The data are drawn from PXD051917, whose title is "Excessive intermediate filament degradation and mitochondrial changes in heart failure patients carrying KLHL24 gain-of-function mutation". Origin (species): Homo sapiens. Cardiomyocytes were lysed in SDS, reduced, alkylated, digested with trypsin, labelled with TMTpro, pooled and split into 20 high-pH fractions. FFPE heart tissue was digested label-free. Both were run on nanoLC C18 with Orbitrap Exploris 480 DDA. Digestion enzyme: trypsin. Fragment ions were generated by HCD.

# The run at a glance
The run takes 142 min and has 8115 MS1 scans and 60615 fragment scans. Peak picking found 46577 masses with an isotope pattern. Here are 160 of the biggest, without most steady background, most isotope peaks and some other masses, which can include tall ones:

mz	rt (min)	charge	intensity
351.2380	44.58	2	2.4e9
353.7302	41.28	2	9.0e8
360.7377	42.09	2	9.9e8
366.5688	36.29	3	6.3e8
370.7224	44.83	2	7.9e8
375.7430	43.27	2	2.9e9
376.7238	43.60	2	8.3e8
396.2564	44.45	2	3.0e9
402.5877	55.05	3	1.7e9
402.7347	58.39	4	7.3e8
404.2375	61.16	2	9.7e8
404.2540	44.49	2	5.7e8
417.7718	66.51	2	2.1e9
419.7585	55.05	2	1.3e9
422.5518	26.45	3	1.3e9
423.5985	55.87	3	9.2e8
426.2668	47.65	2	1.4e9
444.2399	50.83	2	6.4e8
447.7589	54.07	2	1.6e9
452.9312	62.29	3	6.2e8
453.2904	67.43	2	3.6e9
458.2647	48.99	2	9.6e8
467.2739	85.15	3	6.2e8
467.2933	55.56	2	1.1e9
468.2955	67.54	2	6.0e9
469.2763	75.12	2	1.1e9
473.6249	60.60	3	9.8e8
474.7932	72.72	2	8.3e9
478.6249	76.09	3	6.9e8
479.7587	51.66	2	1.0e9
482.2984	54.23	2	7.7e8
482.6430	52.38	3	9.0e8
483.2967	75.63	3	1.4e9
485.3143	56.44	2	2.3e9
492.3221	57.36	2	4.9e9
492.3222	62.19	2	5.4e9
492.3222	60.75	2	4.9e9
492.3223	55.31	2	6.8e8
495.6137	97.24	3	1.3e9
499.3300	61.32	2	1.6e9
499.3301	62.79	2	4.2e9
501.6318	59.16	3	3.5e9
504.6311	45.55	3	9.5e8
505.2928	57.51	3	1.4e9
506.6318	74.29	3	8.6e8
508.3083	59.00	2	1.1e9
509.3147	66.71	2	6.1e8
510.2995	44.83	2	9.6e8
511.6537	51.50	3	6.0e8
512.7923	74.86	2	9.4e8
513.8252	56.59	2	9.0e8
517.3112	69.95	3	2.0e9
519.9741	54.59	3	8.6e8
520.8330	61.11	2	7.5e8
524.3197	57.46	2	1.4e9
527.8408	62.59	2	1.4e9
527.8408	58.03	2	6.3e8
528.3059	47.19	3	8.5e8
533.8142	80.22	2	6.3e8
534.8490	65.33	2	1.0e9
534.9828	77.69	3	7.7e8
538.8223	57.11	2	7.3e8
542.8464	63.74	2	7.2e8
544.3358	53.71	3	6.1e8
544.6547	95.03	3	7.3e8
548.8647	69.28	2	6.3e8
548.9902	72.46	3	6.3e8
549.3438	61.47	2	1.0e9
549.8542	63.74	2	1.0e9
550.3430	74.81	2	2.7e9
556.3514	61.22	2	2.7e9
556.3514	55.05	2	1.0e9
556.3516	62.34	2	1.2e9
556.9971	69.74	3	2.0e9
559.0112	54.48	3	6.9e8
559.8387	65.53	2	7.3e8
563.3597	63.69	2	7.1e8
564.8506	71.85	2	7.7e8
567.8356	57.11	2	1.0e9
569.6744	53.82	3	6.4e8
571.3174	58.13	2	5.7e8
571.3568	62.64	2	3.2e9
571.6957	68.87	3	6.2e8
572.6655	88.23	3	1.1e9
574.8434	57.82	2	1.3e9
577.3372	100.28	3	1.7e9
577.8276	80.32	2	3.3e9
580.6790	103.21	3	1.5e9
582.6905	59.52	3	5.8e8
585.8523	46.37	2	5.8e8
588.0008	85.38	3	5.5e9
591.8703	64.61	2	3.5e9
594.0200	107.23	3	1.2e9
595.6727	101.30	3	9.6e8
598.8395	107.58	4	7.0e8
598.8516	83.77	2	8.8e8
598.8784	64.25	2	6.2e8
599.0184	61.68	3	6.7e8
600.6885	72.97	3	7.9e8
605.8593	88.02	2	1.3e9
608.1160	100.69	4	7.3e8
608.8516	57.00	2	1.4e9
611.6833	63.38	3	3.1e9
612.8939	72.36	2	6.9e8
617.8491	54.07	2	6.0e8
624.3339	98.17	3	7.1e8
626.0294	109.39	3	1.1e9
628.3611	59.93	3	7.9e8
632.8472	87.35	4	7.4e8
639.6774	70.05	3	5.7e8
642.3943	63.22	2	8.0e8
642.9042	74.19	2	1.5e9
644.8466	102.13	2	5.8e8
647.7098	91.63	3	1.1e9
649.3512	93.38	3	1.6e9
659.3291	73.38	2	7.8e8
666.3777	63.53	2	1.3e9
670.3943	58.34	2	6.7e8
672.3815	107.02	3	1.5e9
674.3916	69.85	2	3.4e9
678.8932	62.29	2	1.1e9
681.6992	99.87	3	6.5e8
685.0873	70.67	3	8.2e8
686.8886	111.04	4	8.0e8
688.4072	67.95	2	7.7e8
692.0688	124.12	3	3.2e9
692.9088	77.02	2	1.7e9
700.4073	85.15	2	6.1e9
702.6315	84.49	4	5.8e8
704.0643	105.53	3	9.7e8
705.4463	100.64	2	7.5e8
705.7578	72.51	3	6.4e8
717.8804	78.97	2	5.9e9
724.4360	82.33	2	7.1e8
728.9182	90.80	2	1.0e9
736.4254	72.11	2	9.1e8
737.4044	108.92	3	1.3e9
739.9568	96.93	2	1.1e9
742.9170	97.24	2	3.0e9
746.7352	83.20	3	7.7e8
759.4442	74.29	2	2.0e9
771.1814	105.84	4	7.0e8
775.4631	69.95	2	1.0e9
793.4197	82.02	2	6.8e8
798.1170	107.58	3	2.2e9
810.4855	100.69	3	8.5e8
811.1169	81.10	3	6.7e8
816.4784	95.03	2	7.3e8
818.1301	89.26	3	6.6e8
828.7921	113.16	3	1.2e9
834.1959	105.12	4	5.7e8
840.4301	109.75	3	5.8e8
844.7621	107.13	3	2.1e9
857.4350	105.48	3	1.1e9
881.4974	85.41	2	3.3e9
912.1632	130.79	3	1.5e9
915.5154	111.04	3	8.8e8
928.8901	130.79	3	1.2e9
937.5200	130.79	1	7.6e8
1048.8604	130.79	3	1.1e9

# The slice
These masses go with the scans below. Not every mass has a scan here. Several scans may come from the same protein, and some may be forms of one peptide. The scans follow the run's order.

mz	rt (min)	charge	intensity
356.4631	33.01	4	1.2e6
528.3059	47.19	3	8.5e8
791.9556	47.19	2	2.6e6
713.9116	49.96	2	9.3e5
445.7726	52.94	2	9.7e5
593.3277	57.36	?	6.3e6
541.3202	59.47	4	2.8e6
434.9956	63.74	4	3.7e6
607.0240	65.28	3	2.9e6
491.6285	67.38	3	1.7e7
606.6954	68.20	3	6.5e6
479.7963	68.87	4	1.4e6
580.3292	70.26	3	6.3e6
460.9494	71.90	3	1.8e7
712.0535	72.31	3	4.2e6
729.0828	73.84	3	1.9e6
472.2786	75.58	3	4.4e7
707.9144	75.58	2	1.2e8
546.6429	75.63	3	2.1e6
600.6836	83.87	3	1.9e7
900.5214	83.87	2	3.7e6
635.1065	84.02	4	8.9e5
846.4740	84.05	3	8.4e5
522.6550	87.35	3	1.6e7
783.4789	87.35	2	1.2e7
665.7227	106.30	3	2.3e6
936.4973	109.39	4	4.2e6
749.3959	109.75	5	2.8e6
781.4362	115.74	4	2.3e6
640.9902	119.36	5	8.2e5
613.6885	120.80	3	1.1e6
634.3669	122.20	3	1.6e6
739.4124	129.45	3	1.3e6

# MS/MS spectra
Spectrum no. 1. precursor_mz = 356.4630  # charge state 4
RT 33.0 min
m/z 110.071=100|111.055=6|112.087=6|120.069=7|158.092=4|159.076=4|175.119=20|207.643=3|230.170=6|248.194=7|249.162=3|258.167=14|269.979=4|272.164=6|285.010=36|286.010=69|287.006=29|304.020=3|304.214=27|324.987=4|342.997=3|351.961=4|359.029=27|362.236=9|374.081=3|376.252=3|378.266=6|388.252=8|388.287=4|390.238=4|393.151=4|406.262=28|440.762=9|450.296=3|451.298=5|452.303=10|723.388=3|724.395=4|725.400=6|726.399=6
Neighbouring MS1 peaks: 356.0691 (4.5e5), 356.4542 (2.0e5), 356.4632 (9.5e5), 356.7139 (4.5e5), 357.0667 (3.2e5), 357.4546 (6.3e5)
Sequence: [TMTpro]-THTGDK[TMTpro]R, 0.99
Source protein: Transcription factor Sp2 (SP2, Q02086)
Peak assignments:
- 110.071: immonium H
- 112.087: immonium R-NH3
- 158.092: y(1)-NH3
- 159.076: internal TG
- 175.119: y(1)
- 272.164: b(2)(2+)
- 304.214: y(2)(2+)
- 351.961: precursor-H2O(4+)
- 378.266: a(1)
- 390.238: y(4)(2+)
- 406.262: b(1)
- 440.762: y(5)(2+)

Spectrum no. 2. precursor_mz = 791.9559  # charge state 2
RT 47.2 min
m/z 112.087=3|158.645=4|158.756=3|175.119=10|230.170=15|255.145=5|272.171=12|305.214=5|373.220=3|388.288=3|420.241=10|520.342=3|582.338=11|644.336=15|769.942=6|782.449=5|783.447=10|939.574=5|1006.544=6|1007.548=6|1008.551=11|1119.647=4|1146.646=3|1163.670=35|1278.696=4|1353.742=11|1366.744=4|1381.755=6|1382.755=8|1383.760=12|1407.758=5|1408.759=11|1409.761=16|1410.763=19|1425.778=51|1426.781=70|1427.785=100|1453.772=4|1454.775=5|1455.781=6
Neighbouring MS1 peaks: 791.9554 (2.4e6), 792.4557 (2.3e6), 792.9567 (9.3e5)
Sequence: [TMTpro]-DSK[TMTpro]PSSTPR, 0.99
Source protein: Nucleophosmin (NPM1, P06748)
Peak assignments:
- 112.087: immonium R-NH3
- 175.119: y(1)
- 255.145: y(2)-NH3
- 272.171: y(2)
- 305.214: tag ion
- 373.220: y(3)
- 420.241: b(1)
- 582.338: y(8)(2+)
- 644.336: y(6)
- 783.447: precursor-NH3(2+)
- 939.574: b(3)
- 1146.646: y(8)-NH3
- 1163.670: y(8)

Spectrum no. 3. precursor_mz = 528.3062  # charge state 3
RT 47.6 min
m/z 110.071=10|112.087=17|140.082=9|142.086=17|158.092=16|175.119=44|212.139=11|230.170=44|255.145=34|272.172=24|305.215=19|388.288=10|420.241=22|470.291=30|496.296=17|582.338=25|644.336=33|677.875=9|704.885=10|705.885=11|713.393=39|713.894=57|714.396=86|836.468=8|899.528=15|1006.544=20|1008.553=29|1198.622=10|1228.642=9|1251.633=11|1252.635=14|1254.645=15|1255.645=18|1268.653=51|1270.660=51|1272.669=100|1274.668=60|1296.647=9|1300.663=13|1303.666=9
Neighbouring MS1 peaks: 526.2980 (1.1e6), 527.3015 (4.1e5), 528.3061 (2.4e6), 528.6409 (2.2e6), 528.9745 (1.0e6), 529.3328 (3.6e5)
Same neutral mass as scan 2, at another charge and at about the same time. The peaks in common include scan 2's b(1), y(1), y(2), y(6) and y(8)(2+).
Sequence: [TMTpro]-DSK[TMTpro]PSSTPR, 0.99
Source protein: Nucleophosmin (NPM1, P06748)
Peak assignments:
- 112.087: immonium R-NH3
- 158.092: y(1)-NH3
- 175.119: y(1)
- 255.145: y(2)-NH3
- 272.172: y(2)
- 305.215: tag ion
- 420.241: b(1)
- 470.291: b(3)(2+)
- 582.338: y(8)(2+)
- 644.336: y(6)

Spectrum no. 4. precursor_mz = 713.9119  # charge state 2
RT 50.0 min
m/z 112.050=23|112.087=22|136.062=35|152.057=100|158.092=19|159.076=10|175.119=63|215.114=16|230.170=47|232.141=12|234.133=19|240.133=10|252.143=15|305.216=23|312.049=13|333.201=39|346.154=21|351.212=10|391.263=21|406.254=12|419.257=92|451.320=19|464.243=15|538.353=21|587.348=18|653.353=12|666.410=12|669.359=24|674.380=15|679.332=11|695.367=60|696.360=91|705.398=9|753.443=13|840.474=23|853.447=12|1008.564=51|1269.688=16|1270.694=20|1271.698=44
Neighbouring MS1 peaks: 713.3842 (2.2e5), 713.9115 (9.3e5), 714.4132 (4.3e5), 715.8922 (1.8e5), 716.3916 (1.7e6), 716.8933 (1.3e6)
Sequence: [TMTpro]-NPASSQSK[TMTpro], 0.99
Source protein: GRB2-associated-binding protein 1 (GAB1, Q13480)
Peak assignments:
- 305.216: tag ion
- 391.263: a(1)
- 419.257: b(1)
- 451.320: y(1)
- 538.353: y(2)
- 587.348: b(3)
- 666.410: y(3)
- 674.380: b(4)
- 705.398: precursor-NH3(2+)
- 753.443: y(4)
- 840.474: y(5)
- 1008.564: y(7)

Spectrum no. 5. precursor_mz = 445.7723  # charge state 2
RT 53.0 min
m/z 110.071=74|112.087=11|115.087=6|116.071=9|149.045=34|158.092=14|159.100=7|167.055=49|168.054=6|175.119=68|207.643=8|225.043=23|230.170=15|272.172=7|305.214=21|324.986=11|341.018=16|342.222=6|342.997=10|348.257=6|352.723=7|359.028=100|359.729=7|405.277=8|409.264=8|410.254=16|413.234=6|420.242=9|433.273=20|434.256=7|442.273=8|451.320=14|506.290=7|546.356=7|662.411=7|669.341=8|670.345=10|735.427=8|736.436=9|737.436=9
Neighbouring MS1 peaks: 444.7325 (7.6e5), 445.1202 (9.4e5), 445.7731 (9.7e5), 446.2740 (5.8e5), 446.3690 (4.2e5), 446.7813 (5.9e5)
Sequence: no reliable match

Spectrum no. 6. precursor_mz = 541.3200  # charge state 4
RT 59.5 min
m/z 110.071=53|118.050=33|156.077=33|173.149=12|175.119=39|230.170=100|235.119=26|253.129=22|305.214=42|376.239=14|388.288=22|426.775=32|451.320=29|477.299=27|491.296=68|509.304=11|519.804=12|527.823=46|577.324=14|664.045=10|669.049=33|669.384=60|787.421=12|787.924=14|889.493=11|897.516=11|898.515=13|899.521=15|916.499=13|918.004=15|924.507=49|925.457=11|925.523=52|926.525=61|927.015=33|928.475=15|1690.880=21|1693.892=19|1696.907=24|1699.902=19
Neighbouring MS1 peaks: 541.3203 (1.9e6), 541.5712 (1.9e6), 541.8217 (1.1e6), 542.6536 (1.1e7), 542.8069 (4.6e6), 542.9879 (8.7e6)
Sequence: [TMTpro]-SK[TMTpro]EELSEGSRK[TMTpro], 0.90
Source protein: Trimeric intracellular cation channel type A (TMEM38A, Q9H6F2)
Peak assignments:
- 305.214: tag ion
- 376.239: y(4)(2+)
- 451.320: y(1)
- 477.299: b(3)(2+)

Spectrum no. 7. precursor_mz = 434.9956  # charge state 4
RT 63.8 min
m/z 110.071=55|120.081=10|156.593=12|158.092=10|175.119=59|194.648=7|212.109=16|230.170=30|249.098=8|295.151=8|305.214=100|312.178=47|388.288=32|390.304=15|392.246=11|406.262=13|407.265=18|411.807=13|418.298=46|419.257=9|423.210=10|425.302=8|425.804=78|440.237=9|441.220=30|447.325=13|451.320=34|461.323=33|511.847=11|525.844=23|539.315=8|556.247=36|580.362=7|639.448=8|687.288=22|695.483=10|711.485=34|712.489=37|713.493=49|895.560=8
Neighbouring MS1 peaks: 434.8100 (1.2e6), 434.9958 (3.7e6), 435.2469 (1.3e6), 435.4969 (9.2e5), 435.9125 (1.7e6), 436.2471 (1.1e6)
Sequence: [TMTpro]-LK[TMTpro]AEMDEHR, 0.99
Source protein: Serine/threonine-protein kinase TAO1 (TAOK1, Q7L7X3) (or a close relative)
Peak assignments:
- 110.071: immonium H
- 156.593: y(2)(2+)
- 158.092: y(1)-NH3
- 175.119: y(1)
- 212.109: y(3)-H2O(2+)
- 295.151: y(2)-NH3
- 305.214: tag ion
- 312.178: y(2)
- 390.304: a(1)
- 418.298: b(1)
- 423.210: y(3)-H2O
- 425.804: b(2)(2+)
- 441.220: y(3)
- 461.323: b(3)(2+)
- 525.844: b(4)(2+)
- 556.247: y(4)
- 687.288: y(5)

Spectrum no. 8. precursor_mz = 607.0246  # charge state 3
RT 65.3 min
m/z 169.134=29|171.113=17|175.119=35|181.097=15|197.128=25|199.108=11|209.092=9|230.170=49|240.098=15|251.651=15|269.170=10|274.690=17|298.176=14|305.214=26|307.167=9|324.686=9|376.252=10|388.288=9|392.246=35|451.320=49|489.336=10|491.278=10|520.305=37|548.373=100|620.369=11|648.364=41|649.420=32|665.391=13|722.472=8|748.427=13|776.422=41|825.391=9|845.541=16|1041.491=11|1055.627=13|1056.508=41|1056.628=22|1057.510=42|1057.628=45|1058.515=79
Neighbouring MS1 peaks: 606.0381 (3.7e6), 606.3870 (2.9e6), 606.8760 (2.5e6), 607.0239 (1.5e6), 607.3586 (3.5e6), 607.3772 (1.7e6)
Sequence: [TMTpro]-SQQQPTPVTPK[TMTpro], 0.99
Source protein: Histone acetyltransferase KAT7 (KAT7, O95251)
Peak assignments:
- 274.690: y(2)(2+)
- 298.176: internal TPV
- 305.214: tag ion
- 392.246: b(1)
- 451.320: y(1)
- 520.305: b(2)
- 548.373: y(2)
- 620.369: a(3)
- 648.364: b(3)
- 649.420: y(3)
- 748.427: a(4)
- 776.422: b(4)
- 845.541: y(5)

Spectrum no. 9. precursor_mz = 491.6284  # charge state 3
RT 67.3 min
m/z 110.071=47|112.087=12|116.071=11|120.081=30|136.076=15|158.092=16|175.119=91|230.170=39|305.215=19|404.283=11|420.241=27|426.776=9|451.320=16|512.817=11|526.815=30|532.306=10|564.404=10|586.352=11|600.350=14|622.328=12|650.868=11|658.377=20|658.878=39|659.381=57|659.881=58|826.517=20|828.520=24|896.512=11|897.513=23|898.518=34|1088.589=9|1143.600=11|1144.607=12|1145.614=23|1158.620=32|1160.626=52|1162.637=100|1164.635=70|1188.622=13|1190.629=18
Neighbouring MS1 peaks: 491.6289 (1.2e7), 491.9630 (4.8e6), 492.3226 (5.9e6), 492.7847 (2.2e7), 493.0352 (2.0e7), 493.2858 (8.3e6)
Sequence: [TMTpro]-DK[TMTpro]EAFVR, 0.98
Source protein: NADP-dependent malic enzyme, mitochondrial (ME3, Q16798)
Peak assignments:
- 112.087: immonium R-NH3
- 120.081: immonium F
- 158.092: y(1)-NH3
- 175.119: y(1)
- 305.215: tag ion
- 420.241: b(1)
- 426.776: b(2)(2+)
- 526.815: b(4)(2+)
- 600.350: b(5)(2+)

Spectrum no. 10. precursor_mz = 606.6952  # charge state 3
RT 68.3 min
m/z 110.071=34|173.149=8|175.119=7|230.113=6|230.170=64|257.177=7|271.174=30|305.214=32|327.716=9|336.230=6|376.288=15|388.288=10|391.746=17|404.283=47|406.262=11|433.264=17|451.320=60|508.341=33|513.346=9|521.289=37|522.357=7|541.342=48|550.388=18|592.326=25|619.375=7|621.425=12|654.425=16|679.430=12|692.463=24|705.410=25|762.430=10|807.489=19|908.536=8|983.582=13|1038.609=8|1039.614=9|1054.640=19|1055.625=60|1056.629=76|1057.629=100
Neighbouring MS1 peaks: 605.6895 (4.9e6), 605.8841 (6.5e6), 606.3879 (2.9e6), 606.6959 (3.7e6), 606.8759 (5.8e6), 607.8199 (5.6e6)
Sequence: [TMTpro]-VHLQTQQEVK[TMTpro], 0.99
Source protein: Mitochondrial dicarboxylate carrier (SLC25A10, Q9UBX3)
Peak assignments:
- 110.071: immonium H
- 271.174: b(2)(2+)
- 305.214: tag ion
- 327.716: b(3)(2+)
- 376.288: a(1)
- 391.746: b(4)(2+)
- 404.283: b(1)
- 433.264: b(5)-H2O(2+)
- 451.320: y(1)
- 513.346: a(2)
- 541.342: b(2)
- 550.388: y(2)
- 654.425: b(3)
- 679.430: y(3)
- 807.489: y(4)

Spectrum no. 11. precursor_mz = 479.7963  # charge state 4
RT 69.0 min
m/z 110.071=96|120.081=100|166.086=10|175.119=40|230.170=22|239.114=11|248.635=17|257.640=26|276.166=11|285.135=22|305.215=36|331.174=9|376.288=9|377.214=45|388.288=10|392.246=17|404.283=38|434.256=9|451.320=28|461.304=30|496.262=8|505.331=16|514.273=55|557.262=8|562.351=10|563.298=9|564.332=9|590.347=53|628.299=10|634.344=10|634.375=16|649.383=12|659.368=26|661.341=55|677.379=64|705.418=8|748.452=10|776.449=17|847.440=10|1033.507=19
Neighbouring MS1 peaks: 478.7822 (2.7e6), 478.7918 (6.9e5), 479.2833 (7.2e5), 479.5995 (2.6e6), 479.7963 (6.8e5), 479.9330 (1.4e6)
Sequence: [TMTpro]-TPSSVQEK[TMTpro]K[TMTpro], 0.75
Source protein: Protein bassoon (BSN, Q9UPA5), if the peptide is right
Peak assignments:
- 305.215: tag ion
- 451.320: y(1)
- 562.351: a(3)
- 590.347: b(3)
- 649.383: a(4)
- 659.368: b(4)-H2O
- 677.379: b(4)
- 748.452: a(5)
- 776.449: b(5)
Probable co-eluting peptide: [TMTpro]-VGESVFHTTR, charge 3, m/z 479.60; its peaks: y(1) 175.119, y(2) 276.166, y(3) 377.214, b(2) 461.304, y(4) 514.273, y(5) 661.341, y(7) 847.440, y(9) 1033.507

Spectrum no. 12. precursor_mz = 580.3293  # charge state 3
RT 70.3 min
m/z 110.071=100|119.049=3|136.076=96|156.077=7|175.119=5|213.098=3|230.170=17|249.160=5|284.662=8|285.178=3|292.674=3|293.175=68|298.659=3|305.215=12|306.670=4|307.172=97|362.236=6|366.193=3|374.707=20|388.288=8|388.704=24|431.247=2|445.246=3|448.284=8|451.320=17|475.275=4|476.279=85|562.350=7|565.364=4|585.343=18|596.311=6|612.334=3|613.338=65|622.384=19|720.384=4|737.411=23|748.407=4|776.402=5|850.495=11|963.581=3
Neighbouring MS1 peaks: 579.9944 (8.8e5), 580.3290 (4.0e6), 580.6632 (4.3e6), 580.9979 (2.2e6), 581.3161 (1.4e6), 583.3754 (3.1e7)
Sequence: [TMTpro]-GNHYILN[Deamidated]GNK[TMTpro], 0.99
Source protein: Isovaleryl-CoA dehydrogenase, mitochondrial (IVD, P26440)
Peak assignments:
- 110.071: immonium H
- 136.076: immonium Y
- 298.659: b(3)-NH3(2+)
- 305.215: tag ion
- 307.172: b(3)(2+)
- 362.236: b(1)
- 388.704: b(4)(2+)
- 445.246: b(5)(2+)
- 448.284: a(2)
- 451.320: y(1)
- 476.279: b(2)
- 565.364: y(2)
- 585.343: a(3)
- 596.311: b(3)-NH3
- 613.338: b(3)
- 622.384: y(3)
- 720.384: y(4)-NH3
- 737.411: y(4)
- 748.407: a(4)
- 776.402: b(4)
- 850.495: y(5)
- 963.581: y(6)

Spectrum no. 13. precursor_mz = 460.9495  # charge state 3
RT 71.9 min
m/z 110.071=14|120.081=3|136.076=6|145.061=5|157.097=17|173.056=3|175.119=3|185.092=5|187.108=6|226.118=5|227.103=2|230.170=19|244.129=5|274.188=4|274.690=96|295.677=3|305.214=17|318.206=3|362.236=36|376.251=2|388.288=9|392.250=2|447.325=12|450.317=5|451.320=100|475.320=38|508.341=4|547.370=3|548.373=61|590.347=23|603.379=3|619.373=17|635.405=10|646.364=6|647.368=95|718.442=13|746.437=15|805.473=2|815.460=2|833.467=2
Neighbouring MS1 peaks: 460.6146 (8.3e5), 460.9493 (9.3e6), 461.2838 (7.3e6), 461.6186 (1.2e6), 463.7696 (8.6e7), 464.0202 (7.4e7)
Sequence: [TMTpro]-NSIVDPK[TMTpro], 0.45
Source protein: 1-phosphatidylinositol 4,5-bisphosphate phosphodiesterase delta-1 (PLCD1, P51178), if the peptide is right
Peak assignments:
- 274.690: y(2)(2+)
- 305.214: tag ion
- 451.320: y(1)
- 548.373: y(2)
- 619.373: b(3)
- 718.442: b(4)
- 805.473: a(5)
- 815.460: b(5)-H2O
- 833.467: b(5)

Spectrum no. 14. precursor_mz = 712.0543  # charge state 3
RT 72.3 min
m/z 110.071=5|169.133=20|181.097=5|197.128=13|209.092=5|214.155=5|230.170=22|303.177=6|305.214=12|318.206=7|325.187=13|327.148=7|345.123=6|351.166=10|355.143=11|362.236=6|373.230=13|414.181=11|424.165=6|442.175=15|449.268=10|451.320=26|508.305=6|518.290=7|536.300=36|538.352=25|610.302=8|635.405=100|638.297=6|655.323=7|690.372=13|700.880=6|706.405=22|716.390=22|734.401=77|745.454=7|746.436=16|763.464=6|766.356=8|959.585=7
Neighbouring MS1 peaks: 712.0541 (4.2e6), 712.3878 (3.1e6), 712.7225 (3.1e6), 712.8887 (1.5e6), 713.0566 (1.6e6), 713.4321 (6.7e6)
Sequence: [TMTpro]-GSSPTPPC[Carbamidomethyl]SPVQPSK[TMTpro], 0.99
Source protein: Double-stranded RNA-binding protein Staufen homolog 2 (STAU2, Q9NUL3)
Peak assignments:
- 169.133: internal PV-CO
- 197.128: internal PV
- 305.214: tag ion
- 318.206: y(3)(2+)
- 325.187: internal PVQ
- 345.123: internal PC[Carbamidomethyl]S
- 355.143: internal PPC[Carbamidomethyl]
- 362.236: b(1)
- 373.230: y(4)-H2O(2+)
- 442.175: internal PPC[Carbamidomethyl]S
- 449.268: b(2)
- 451.320: y(1)
- 508.305: a(3)
- 518.290: b(3)-H2O
- 536.300: b(3)
- 538.352: y(2)
- 635.405: y(3)
- 638.297: internal PPC[Carbamidomethyl]SPV
- 700.880: y(10)(2+)
- 706.405: a(5)
- 716.390: b(5)-H2O
- 734.401: b(5)
- 745.454: y(4)-H2O
- 746.436: y(4)-NH3
- 763.464: y(4)
- 959.585: y(6)

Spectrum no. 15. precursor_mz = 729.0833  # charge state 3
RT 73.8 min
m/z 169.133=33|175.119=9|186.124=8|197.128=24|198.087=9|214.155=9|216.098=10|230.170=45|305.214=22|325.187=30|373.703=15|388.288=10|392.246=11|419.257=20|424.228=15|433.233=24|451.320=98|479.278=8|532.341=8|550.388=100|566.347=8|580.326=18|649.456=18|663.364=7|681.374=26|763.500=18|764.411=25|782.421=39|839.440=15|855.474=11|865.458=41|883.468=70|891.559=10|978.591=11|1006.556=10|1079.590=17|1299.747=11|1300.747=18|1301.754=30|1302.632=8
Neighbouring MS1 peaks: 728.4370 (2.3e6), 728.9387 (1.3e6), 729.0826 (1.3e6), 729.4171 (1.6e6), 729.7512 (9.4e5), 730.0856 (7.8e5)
Sequence: [TMTpro]-SSTTTTPVQSGANVVK[TMTpro], 0.99
Source protein: Transcription factor Sp2 (SP2, Q02086)
Peak assignments:
- 169.133: internal PV-CO
- 197.128: internal PV
- 198.087: internal QS-H2O
- 216.098: internal QS
- 305.214: tag ion
- 325.187: internal PVQ
- 392.246: b(1)
- 451.320: y(1)
- 479.278: b(2)
- 550.388: y(2)
- 580.326: b(3)
- 649.456: y(3)
- 663.364: b(4)-H2O
- 681.374: b(4)
- 763.500: y(4)
- 764.411: b(5)-H2O
- 782.421: b(5)
- 855.474: a(6)
- 865.458: b(6)-H2O
- 883.468: b(6)
- 891.559: y(6)
- 978.591: y(7)
- 1079.590: b(8)

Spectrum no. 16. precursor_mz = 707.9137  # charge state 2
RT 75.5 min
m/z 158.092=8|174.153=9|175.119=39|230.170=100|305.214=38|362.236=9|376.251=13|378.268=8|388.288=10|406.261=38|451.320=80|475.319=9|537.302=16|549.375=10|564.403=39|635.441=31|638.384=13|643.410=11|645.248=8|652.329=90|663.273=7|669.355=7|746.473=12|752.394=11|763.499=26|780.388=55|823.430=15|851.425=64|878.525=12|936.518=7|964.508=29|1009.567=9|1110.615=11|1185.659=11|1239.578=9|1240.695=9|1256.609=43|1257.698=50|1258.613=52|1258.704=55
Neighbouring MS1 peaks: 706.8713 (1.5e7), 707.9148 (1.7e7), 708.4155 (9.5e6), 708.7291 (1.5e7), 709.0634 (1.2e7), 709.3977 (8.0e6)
Sequence: [TMTpro]-TMDQALK[TMTpro], 0.99
Source protein: Isoform 2 of Tropomyosin beta chain (TPM2, P07951-2) (or a close relative)
Peak assignments:
- 305.214: tag ion
- 378.268: a(1)
- 406.261: b(1)
- 451.320: y(1)
- 537.302: b(2)
- 564.403: y(2)
- 635.441: y(3)
- 652.329: b(3)
- 746.473: y(4)-NH3
- 752.394: a(4)
- 763.499: y(4)
- 780.388: b(4)
- 823.430: a(5)
- 851.425: b(5)
- 878.525: y(5)
- 936.518: a(6)
- 964.508: b(6)
- 1009.567: y(6)

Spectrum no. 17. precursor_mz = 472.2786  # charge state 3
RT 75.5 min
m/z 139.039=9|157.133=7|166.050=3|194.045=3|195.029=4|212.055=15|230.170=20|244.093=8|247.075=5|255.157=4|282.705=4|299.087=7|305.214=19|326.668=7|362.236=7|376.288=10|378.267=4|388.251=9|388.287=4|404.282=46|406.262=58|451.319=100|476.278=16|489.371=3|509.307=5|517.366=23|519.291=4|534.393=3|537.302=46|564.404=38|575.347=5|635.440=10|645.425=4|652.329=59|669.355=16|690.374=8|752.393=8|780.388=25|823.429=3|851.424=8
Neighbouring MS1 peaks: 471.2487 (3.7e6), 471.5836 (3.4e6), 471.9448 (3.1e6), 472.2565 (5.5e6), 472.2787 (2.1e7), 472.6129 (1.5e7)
Same neutral mass as scan 16, in a different charge state and at about the same time. The peaks in common include that scan's b(1), b(2), b(3), b(4), b(5), y(1), y(2) and y(3).
Sequence: [TMTpro]-TMDQALK[TMTpro], 0.99
Source protein: Isoform 2 of Tropomyosin beta chain (TPM2, P07951-2) (or a close relative)
Peak assignments:
- 244.093: internal DQ
- 247.075: internal MD
- 282.705: y(2)(2+)
- 305.214: tag ion
- 378.267: a(1)
- 406.262: b(1)
- 451.319: y(1)
- 509.307: a(2)
- 519.291: b(2)-H2O
- 537.302: b(2)
- 564.404: y(2)
- 635.440: y(3)
- 652.329: b(3)
- 752.393: a(4)
- 780.388: b(4)
- 823.429: a(5)
- 851.424: b(5)

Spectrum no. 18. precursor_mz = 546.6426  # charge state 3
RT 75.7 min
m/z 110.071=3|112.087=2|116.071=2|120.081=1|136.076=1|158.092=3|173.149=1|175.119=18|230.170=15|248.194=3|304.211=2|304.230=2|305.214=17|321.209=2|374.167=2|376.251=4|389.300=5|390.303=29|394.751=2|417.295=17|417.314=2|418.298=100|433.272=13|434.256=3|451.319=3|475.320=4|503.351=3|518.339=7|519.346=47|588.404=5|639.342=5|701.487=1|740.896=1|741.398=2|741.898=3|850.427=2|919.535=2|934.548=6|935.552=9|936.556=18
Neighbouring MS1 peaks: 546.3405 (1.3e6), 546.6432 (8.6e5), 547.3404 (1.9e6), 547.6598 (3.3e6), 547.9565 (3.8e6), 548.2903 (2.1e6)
Sequence: [TMTpro]-IRVDLASETSSR, 0.55; [TMTpro]-VVVWREM[Oxidation]GVSR, 0.05
The evidence is split between these peptides.
Source protein: RNA-binding protein 34 (RBM34, P42696), if the peptide is right
Peak assignments for the leading candidate:
- 112.087: immonium R-NH3
- 158.092: y(1)-NH3
- 175.119: y(1)
- 305.214: tag ion
- 390.303: a(1)
- 394.751: b(4)(2+)
- 418.298: b(1)
- 850.427: y(8)

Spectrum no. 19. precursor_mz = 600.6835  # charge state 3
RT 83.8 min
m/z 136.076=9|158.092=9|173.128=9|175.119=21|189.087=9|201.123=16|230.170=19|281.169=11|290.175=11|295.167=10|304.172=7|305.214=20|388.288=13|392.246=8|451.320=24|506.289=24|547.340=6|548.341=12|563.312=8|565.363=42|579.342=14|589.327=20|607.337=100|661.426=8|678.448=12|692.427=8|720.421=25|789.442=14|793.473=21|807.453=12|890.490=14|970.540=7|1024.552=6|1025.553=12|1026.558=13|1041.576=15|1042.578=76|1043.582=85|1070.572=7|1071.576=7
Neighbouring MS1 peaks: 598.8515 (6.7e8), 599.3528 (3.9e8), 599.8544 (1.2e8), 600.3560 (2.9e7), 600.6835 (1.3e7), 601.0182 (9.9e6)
Sequence: [TMTpro]-SNTISTVDLNK[TMTpro], 0.99
Source protein: GRB2-associated-binding protein 1 (GAB1, Q13480)
Peak assignments:
- 173.128: internal IS-CO
- 189.087: internal ST
- 201.123: internal IS
- 305.214: tag ion
- 392.246: b(1)
- 451.320: y(1)
- 506.289: b(2)
- 548.341: y(2)-NH3
- 565.363: y(2)
- 579.342: a(3)
- 589.327: b(3)-H2O
- 607.337: b(3)
- 661.426: y(3)-NH3
- 678.448: y(3)
- 692.427: a(4)
- 720.421: b(4)
- 789.442: b(5)-H2O
- 793.473: y(4)
- 807.453: b(5)
- 890.490: b(6)-H2O

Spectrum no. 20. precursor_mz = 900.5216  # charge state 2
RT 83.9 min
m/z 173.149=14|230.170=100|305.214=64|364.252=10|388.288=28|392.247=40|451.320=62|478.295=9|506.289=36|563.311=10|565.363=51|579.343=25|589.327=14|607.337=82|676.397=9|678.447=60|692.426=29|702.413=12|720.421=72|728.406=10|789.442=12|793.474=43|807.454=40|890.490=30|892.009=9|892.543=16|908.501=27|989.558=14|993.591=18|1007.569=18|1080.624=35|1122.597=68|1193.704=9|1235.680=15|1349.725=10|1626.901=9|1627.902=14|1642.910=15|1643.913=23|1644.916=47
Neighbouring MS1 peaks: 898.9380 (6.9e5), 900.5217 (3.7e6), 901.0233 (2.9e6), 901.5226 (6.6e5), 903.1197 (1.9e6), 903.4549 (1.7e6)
Same neutral mass as scan 19, in a different charge state and at about the same time. Shared peaks include scan 19's b(2), b(3), b(4), b(5), y(1), y(2), y(3) and y(4).
Sequence: [TMTpro]-SNTISTVDLNK[TMTpro], 0.99
Source protein: GRB2-associated-binding protein 1 (GAB1, Q13480)
Peak assignments:
- 305.214: tag ion
- 364.252: a(1)
- 392.247: b(1)
- 451.320: y(1)
- 478.295: a(2)
- 506.289: b(2)
- 565.363: y(2)
- 579.343: a(3)
- 589.327: b(3)-H2O
- 607.337: b(3)
- 678.447: y(3)
- 692.426: a(4)
- 702.413: b(4)-H2O
- 720.421: b(4)
- 789.442: b(5)-H2O
- 793.474: y(4)
- 807.454: b(5)
- 890.490: b(6)-H2O
- 892.009: precursor-NH3(2+)
- 892.543: y(5)
- 908.501: b(6)
- 989.558: b(7)-H2O
- 993.591: y(6)
- 1007.569: b(7)
- 1080.624: y(7)
- 1122.597: b(8)
- 1193.704: y(8)
- 1235.680: b(9)
- 1349.725: b(10)

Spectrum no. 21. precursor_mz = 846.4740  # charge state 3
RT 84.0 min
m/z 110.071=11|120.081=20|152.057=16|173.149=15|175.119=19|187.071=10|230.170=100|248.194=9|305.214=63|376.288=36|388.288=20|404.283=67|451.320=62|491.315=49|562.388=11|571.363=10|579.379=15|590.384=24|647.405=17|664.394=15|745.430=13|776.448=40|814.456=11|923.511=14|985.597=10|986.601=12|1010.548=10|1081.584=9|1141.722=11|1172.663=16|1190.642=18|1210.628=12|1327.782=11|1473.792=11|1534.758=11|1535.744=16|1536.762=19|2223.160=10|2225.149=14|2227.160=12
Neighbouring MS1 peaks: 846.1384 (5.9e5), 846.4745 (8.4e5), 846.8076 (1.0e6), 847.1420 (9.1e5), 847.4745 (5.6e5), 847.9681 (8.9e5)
Sequence: [TMTpro]-VSVGEFSAEGEGNSK[TMTpro]K[TMTpro], 0.99
Source protein: Double-stranded RNA-binding protein Staufen homolog 2 (STAU2, Q9NUL3)
Peak assignments:
- 120.081: immonium F
- 187.071: internal GE
- 305.214: tag ion
- 376.288: a(1)
- 404.283: b(1)
- 451.320: y(1)
- 491.315: b(2)
- 562.388: a(3)
- 571.363: y(5)(2+)
- 590.384: b(3)
- 647.405: b(4)
- 664.394: y(7)(2+)
- 776.448: b(5)
- 923.511: b(6)
- 1010.548: b(7)
- 1081.584: b(8)
- 1141.722: y(5)
- 1210.628: b(9)
- 1327.782: y(7)

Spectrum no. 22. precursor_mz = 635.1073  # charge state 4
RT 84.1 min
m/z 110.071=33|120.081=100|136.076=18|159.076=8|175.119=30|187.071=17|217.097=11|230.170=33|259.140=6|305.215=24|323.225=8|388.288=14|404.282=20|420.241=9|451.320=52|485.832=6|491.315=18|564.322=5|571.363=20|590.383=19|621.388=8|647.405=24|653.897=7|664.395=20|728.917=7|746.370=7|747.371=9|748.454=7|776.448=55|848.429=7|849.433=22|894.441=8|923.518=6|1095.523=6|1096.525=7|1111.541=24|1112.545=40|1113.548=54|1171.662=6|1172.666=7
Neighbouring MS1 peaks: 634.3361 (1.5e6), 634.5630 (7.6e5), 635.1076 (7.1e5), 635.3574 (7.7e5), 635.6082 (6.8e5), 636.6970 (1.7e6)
The same neutral mass as scan 21, in a different charge state and at about the same time. Recurring here: scan 21's b(2), b(3), b(4), b(5), b(6), y(1), y(5)(2+) and y(7)(2+).
Sequence: [TMTpro]-VSVGEFSAEGEGNSK[TMTpro]K[TMTpro], 0.99
Source protein: Double-stranded RNA-binding protein Staufen homolog 2 (STAU2, Q9NUL3)
Peak assignments:
- 120.081: immonium F
- 159.076: internal SA
- 187.071: internal GE
- 305.215: tag ion
- 404.282: b(1)
- 451.320: y(1)
- 485.832: y(3)(2+)
- 491.315: b(2)
- 571.363: y(5)(2+)
- 590.383: b(3)
- 647.405: b(4)
- 664.395: y(7)(2+)
- 728.917: y(8)(2+)
- 748.454: a(5)
- 776.448: b(5)
- 923.518: b(6)

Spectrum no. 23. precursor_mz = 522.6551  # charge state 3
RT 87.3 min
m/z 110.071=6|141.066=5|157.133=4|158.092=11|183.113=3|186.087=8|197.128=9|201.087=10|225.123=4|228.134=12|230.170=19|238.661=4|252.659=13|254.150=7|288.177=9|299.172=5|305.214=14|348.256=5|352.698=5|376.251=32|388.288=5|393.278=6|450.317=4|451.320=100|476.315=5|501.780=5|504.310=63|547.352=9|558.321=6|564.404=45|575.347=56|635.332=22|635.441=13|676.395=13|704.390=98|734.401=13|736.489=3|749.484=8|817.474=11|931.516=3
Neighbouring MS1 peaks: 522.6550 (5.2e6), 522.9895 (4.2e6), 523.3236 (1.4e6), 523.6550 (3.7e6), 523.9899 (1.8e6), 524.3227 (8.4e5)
Sequence: [TMTpro]-AQAELNALK[TMTpro], 0.99
Source protein: Tumor susceptibility gene 101 protein (TSG101, Q99816)
Peak assignments:
- 158.092: internal NA-CO
- 186.087: internal NA
- 201.087: internal AE
- 228.134: internal LN
- 299.172: internal LNA
- 305.214: tag ion
- 348.256: a(1)
- 376.251: b(1)
- 451.320: y(1)
- 476.315: a(2)
- 504.310: b(2)
- 547.352: a(3)
- 558.321: b(3)-NH3
- 564.404: y(2)
- 575.347: b(3)
- 635.441: y(3)
- 676.395: a(4)
- 704.390: b(4)
- 749.484: y(4)
- 817.474: b(5)
- 931.516: b(6)

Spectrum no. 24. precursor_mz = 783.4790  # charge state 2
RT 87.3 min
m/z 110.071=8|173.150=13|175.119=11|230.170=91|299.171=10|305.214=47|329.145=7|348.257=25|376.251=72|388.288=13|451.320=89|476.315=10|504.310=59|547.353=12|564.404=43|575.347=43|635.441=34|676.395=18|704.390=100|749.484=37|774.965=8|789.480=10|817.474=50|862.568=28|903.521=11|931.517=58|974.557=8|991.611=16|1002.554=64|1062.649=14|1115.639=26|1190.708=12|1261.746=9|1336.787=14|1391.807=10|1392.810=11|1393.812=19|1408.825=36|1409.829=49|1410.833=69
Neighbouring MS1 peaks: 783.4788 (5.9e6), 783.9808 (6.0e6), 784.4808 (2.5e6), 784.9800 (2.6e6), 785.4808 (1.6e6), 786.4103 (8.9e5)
The same neutral mass as scan 23, in a different charge state and at about the same time. Shared peaks include that scan's b(3), b(4), b(5), b(6), y(1), y(2), y(3) and y(4).
Sequence: [TMTpro]-AQAELNALK[TMTpro], 0.99
Source protein: Tumor susceptibility gene 101 protein (TSG101, Q99816)
Peak assignments:
- 299.171: internal LNA
- 305.214: tag ion
- 329.145: internal QAE
- 348.257: a(1)
- 376.251: b(1)
- 451.320: y(1)
- 476.315: a(2)
- 504.310: b(2)
- 547.353: a(3)
- 564.404: y(2)
- 575.347: b(3)
- 635.441: y(3)
- 676.395: a(4)
- 704.390: b(4)
- 749.484: y(4)
- 774.965: precursor-NH3(2+)
- 789.480: a(5)
- 817.474: b(5)
- 862.568: y(5)
- 903.521: a(6)
- 931.517: b(6)
- 974.557: a(7)
- 991.611: y(6)
- 1002.554: b(7)
- 1062.649: y(7)
- 1115.639: b(8)
- 1190.708: y(8)

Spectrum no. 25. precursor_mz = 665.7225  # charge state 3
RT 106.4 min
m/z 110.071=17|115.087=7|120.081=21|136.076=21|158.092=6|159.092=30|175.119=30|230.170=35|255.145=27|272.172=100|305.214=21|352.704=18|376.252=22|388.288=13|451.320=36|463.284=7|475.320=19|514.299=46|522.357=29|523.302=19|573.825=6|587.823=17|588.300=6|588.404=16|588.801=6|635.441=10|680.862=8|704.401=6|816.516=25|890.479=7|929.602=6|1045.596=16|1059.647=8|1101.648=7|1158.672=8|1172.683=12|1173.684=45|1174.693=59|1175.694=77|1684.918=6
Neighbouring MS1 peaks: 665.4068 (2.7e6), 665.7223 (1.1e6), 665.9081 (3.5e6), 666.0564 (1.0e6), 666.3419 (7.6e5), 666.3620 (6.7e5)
Sequence: [TMTpro]-RQDLIDEWIAK[TMTpro], 0.99
Source protein: Histone acetyltransferase KAT7 (KAT7, O95251)
Peak assignments:
- 159.092: immonium W
- 305.214: tag ion
- 352.704: b(3)(2+)
- 451.320: y(1)
- 514.299: b(6)-H2O(2+)
- 522.357: y(2)
- 523.302: b(6)(2+)
- 587.823: b(7)(2+)
- 635.441: y(3)
- 680.862: b(8)(2+)
- 704.401: b(3)
- 1045.596: b(6)

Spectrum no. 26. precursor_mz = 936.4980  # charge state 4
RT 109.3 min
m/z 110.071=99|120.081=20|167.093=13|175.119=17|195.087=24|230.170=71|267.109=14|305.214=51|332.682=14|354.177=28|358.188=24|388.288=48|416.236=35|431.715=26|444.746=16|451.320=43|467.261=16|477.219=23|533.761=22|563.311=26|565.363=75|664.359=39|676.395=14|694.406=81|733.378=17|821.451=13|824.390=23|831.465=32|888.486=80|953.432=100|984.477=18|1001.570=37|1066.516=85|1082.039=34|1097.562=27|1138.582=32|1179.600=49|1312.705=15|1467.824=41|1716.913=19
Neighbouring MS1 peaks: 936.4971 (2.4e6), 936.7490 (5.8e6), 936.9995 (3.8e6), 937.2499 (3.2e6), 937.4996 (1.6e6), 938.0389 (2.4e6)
Sequence: [TMTpro]-GSNTC[Carbamidomethyl]ELIFEDC[Carbamidomethyl]K[TMTpro]IPAANILGHENK[TMTpro], 0.99
Source protein: Isovaleryl-CoA dehydrogenase, mitochondrial (IVD, P26440)
Peak assignments:
- 110.071: immonium H
- 120.081: immonium F
- 167.093: internal GH-CO
- 195.087: internal GH
- 267.109: internal HE
- 305.214: tag ion
- 354.177: internal PAAN
- 416.236: y(4)(2+)
- 444.746: y(5)(2+)
- 451.320: y(1)
- 467.261: internal PAANI
- 563.311: b(3)
- 565.363: y(2)
- 664.359: b(4)
- 676.395: y(3)-H2O
- 694.406: y(3)
- 821.451: internal DC[Carbamidomethyl]K[TMTpro]I
- 824.390: b(5)
- 831.465: y(4)
- 888.486: y(5)
- 953.432: b(6)
- 1001.570: y(6)
- 1066.516: b(7)
- 1082.039: b(13)(2+)
- 1138.582: b(14)(2+)
- 1179.600: b(8)
- 1467.824: y(11)

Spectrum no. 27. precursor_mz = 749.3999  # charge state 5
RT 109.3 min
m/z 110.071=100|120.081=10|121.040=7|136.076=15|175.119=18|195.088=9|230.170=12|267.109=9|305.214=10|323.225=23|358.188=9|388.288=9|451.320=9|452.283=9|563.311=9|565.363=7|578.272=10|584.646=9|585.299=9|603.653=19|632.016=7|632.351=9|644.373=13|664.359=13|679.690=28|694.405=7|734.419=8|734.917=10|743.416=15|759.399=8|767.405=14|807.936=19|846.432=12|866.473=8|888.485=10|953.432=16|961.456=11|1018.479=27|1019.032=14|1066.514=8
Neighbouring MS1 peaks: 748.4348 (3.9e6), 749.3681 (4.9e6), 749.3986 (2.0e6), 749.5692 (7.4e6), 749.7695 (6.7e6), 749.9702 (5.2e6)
Same neutral mass as scan 26, in a different charge state and at about the same time. Shared peaks include scan 26's b(3), b(4), b(6), b(7), y(1), y(2), y(3) and y(5).
Sequence: [TMTpro]-GSNTC[Carbamidomethyl]ELIFEDC[Carbamidomethyl]K[TMTpro]IPAANILGHENK[TMTpro], 0.90
Source protein: Isovaleryl-CoA dehydrogenase, mitochondrial (IVD, P26440)
Peak assignments:
- 110.071: immonium H
- 120.081: immonium F
- 305.214: tag ion
- 451.320: y(1)
- 563.311: b(3)
- 565.363: y(2)
- 664.359: b(4)
- 694.405: y(3)
- 734.419: y(11)(2+)
- 734.917: y(11)(2+) M+1
- 888.485: y(5)
- 953.432: b(6)
- 1066.514: b(7)

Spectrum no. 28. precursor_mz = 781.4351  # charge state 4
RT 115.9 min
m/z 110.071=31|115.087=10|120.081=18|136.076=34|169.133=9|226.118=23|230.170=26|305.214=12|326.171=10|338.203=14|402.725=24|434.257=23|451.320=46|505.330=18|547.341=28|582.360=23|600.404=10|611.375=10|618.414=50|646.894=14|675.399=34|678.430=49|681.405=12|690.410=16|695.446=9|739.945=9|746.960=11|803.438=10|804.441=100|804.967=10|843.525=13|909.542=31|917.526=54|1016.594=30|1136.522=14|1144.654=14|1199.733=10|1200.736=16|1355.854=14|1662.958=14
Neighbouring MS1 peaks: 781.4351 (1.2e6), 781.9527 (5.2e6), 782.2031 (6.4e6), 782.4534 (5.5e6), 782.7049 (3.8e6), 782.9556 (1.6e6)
Sequence: [TMTpro]-ELQELQTIK[TMTpro]HHVLQQQQEER, 0.80
Source protein: Protein bassoon (BSN, Q9UPA5), if the peptide is right
Peak assignments:
- 110.071: immonium H
- 305.214: tag ion
- 434.257: b(1)
- 547.341: b(2)
- 675.399: b(3)
- 804.441: b(4)
- 917.526: b(5)

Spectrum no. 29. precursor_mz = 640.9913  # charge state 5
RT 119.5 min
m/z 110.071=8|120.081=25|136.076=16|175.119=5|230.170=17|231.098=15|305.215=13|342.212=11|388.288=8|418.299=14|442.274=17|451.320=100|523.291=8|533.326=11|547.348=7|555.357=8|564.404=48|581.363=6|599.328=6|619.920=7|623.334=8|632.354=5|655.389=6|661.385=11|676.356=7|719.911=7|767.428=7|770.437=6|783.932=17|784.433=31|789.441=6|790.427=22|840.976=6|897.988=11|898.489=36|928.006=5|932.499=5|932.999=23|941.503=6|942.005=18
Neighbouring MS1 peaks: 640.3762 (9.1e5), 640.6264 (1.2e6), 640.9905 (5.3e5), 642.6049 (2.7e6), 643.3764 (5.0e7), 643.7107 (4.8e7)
Sequence: [TMTpro]-LDQEVAEVDK[TMTpro]NIELLK[TMTpro]K[TMTpro], 0.90
Source protein: Tumor susceptibility gene 101 protein (TSG101, Q99816)
Peak assignments:
- 305.215: tag ion
- 418.299: b(1)
- 451.320: y(1)
- 533.326: b(2)
- 619.920: y(5)(2+)
- 661.385: b(3)
- 790.427: b(4)

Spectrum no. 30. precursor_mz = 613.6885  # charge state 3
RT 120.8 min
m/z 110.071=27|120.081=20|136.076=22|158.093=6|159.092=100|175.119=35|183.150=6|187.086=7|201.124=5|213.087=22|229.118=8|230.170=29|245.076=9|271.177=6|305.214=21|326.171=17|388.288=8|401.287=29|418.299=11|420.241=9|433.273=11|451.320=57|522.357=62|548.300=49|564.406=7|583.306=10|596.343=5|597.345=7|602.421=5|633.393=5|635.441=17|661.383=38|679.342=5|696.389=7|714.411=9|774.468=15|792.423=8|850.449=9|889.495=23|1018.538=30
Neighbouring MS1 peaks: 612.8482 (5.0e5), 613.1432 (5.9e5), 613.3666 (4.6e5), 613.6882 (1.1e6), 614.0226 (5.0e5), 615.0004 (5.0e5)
Compared with scan 25, the neutral mass is about 156.10 Da lighter. The peaks in common include scan 25's y(1), y(2) and y(3). Shifted by that mass: scan 25's b(3) to 548.300 (b(2) here), b(6) to 889.495 (b(5) here).
Sequence: [TMTpro]-QDLIDEWIAK[TMTpro], 0.99
Source protein: Histone acetyltransferase KAT7 (KAT7, O95251)
Peak assignments:
- 159.092: immonium W
- 201.124: internal DL-CO
- 229.118: internal DL
- 245.076: internal DE
- 305.214: tag ion
- 433.273: b(1)
- 451.320: y(1)
- 522.357: y(2)
- 548.300: b(2)
- 633.393: a(3)
- 635.441: y(3)
- 661.383: b(3)
- 774.468: b(4)
- 889.495: b(5)
- 1018.538: b(6)

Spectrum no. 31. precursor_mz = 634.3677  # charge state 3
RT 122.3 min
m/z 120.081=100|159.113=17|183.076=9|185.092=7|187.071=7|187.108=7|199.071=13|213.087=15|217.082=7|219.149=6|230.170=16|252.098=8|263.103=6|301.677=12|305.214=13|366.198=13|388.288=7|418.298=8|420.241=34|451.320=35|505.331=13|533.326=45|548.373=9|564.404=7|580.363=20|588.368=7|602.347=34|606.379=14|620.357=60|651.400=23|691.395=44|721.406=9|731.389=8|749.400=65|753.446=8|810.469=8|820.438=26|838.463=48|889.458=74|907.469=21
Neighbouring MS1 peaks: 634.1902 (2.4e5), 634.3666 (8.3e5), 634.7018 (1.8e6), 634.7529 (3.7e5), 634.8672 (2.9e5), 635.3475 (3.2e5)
Sequence: [TMTpro]-LSDAFLGELAEK[TMTpro], 0.99
Source protein: ATPase family AAA domain-containing protein 2B (ATAD2B, Q9ULI0)
Peak assignments:
- 120.081: immonium F
- 187.071: internal DA
- 305.214: tag ion
- 418.298: b(1)
- 451.320: y(1)
- 505.331: b(2)
- 580.363: y(2)
- 602.347: b(3)-H2O
- 620.357: b(3)
- 651.400: y(3)
- 691.395: b(4)
- 810.469: a(5)
- 838.463: b(5)

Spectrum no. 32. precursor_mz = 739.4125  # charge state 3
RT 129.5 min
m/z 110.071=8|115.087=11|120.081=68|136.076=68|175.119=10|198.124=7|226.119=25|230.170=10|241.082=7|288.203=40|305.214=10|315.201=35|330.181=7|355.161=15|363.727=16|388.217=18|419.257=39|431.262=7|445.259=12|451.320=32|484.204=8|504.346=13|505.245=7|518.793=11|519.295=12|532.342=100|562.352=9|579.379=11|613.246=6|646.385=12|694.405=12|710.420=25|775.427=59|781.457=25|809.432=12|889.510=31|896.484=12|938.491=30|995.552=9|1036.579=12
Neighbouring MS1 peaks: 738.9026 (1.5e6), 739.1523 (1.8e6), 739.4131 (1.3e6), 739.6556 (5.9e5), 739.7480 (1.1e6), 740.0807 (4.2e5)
Sequence: [TMTpro]-NINEYLAVVDAPPLDLR, 0.99
Source protein: FAD-dependent oxidoreductase domain-containing protein 1 (FOXRED1, Q96CU9)
Peak assignments:
- 136.076: immonium Y
- 175.119: y(1)
- 288.203: y(2)
- 305.214: tag ion
- 419.257: b(1)
- 504.346: a(2)
- 532.342: b(2)
- 646.385: b(3)
- 710.420: y(6)
- 775.427: b(4)
- 781.457: y(7)
- 896.484: y(8)
- 938.491: b(5)
- 995.552: y(9)
Probable co-eluting peptide: [TMTpro]-NIPPYFVALVPQEEELDDQK[TMTpro], charge 4, m/z 738.90; its peaks: y(1) 451.320, y(2) 579.379, y(3) 694.405, y(4) 809.432, b(5) 889.510, b(6) 1036.579

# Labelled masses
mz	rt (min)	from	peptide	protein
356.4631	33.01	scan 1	[TMTpro]-THTGDK[TMTpro]R	SP2
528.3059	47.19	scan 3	[TMTpro]-DSK[TMTpro]PSSTPR	NPM1
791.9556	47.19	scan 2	[TMTpro]-DSK[TMTpro]PSSTPR	NPM1
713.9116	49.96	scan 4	[TMTpro]-NPASSQSK[TMTpro]	GAB1
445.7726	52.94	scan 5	no label	-
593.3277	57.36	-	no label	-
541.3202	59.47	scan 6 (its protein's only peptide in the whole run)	[TMTpro]-SK[TMTpro]EELSEGSRK[TMTpro]	TMEM38A (rests on one peptide)
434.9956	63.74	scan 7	[TMTpro]-LK[TMTpro]AEMDEHR	TAOK1 (or a close relative)
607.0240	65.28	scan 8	[TMTpro]-SQQQPTPVTPK[TMTpro]	KAT7
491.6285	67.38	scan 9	[TMTpro]-DK[TMTpro]EAFVR	ME3
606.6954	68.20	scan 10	[TMTpro]-VHLQTQQEVK[TMTpro]	SLC25A10
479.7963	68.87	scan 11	[TMTpro]-TPSSVQEK[TMTpro]K[TMTpro] (uncertain)	BSN, if the peptide is right
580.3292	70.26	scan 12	[TMTpro]-GNHYILN[Deamidated]GNK[TMTpro]	IVD
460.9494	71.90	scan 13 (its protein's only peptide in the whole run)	[TMTpro]-NSIVDPK[TMTpro] (only a guess)	PLCD1, if the peptide is right (rests on one peptide)
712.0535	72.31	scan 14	[TMTpro]-GSSPTPPC[Carbamidomethyl]SPVQPSK[TMTpro]	STAU2
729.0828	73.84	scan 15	[TMTpro]-SSTTTTPVQSGANVVK[TMTpro]	SP2
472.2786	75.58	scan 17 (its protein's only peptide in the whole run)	[TMTpro]-TMDQALK[TMTpro]	TPM2 (or a close relative) (rests on one peptide)
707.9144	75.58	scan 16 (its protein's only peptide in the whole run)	[TMTpro]-TMDQALK[TMTpro]	TPM2 (or a close relative) (rests on one peptide)
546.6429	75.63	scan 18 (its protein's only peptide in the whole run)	[TMTpro]-IRVDLASETSSR (uncertain)	RBM34, if the peptide is right (rests on one peptide)
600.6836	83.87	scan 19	[TMTpro]-SNTISTVDLNK[TMTpro]	GAB1
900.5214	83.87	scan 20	[TMTpro]-SNTISTVDLNK[TMTpro]	GAB1
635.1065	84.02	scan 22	[TMTpro]-VSVGEFSAEGEGNSK[TMTpro]K[TMTpro]	STAU2
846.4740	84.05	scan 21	[TMTpro]-VSVGEFSAEGEGNSK[TMTpro]K[TMTpro]	STAU2
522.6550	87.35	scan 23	[TMTpro]-AQAELNALK[TMTpro]	TSG101
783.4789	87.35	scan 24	[TMTpro]-AQAELNALK[TMTpro]	TSG101
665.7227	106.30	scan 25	[TMTpro]-RQDLIDEWIAK[TMTpro]	KAT7
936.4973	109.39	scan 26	[TMTpro]-GSNTC[Carbamidomethyl]ELIFEDC[Carbamidomethyl]K[TMTpro]IPAANILGHENK[TMTpro]	IVD
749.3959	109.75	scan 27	[TMTpro]-GSNTC[Carbamidomethyl]ELIFEDC[Carbamidomethyl]K[TMTpro]IPAANILGHENK[TMTpro]	IVD
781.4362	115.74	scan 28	[TMTpro]-ELQELQTIK[TMTpro]HHVLQQQQEER (uncertain)	BSN, if the peptide is right
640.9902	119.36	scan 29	[TMTpro]-LDQEVAEVDK[TMTpro]NIELLK[TMTpro]K[TMTpro]	TSG101
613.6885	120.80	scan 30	[TMTpro]-QDLIDEWIAK[TMTpro]	KAT7
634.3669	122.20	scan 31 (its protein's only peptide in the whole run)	[TMTpro]-LSDAFLGELAEK[TMTpro]	ATAD2B (rests on one peptide)
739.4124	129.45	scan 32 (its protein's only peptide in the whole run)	[TMTpro]-NINEYLAVVDAPPLDLR	FOXRED1 (rests on one peptide)

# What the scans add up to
- Scans 1 and 15: 2 peptides of Transcription factor Sp2 (SP2, Q02086). These scans cover residues 187-202 and 578-584 of its 613 residues.
- Scans 4, 19 and 20: 2 peptides of GRB2-associated-binding protein 1 (GAB1, Q13480). These scans cover residues 222-229 and 385-395 of its 694 residues.
- Scans 8, 25 and 30: 3 peptides of Histone acetyltransferase KAT7 (KAT7, O95251). These scans cover residues 80-90 and 577-587 of its 611 residues.
- Scans 12, 26 and 27: 2 peptides of Isovaleryl-CoA dehydrogenase, mitochondrial (IVD, P26440). These scans cover residues 187-196 and 250-274 of its 426 residues.
- Scans 14, 21 and 22: 2 peptides of Double-stranded RNA-binding protein Staufen homolog 2 (STAU2, Q9NUL3). These scans cover residues 243-258 and 484-498 of its 570 residues.
- Scans 23, 24 and 29: 2 peptides of Tumor susceptibility gene 101 protein (TSG101, Q99816). These scans cover residues 249-257 and 277-293 of its 390 residues.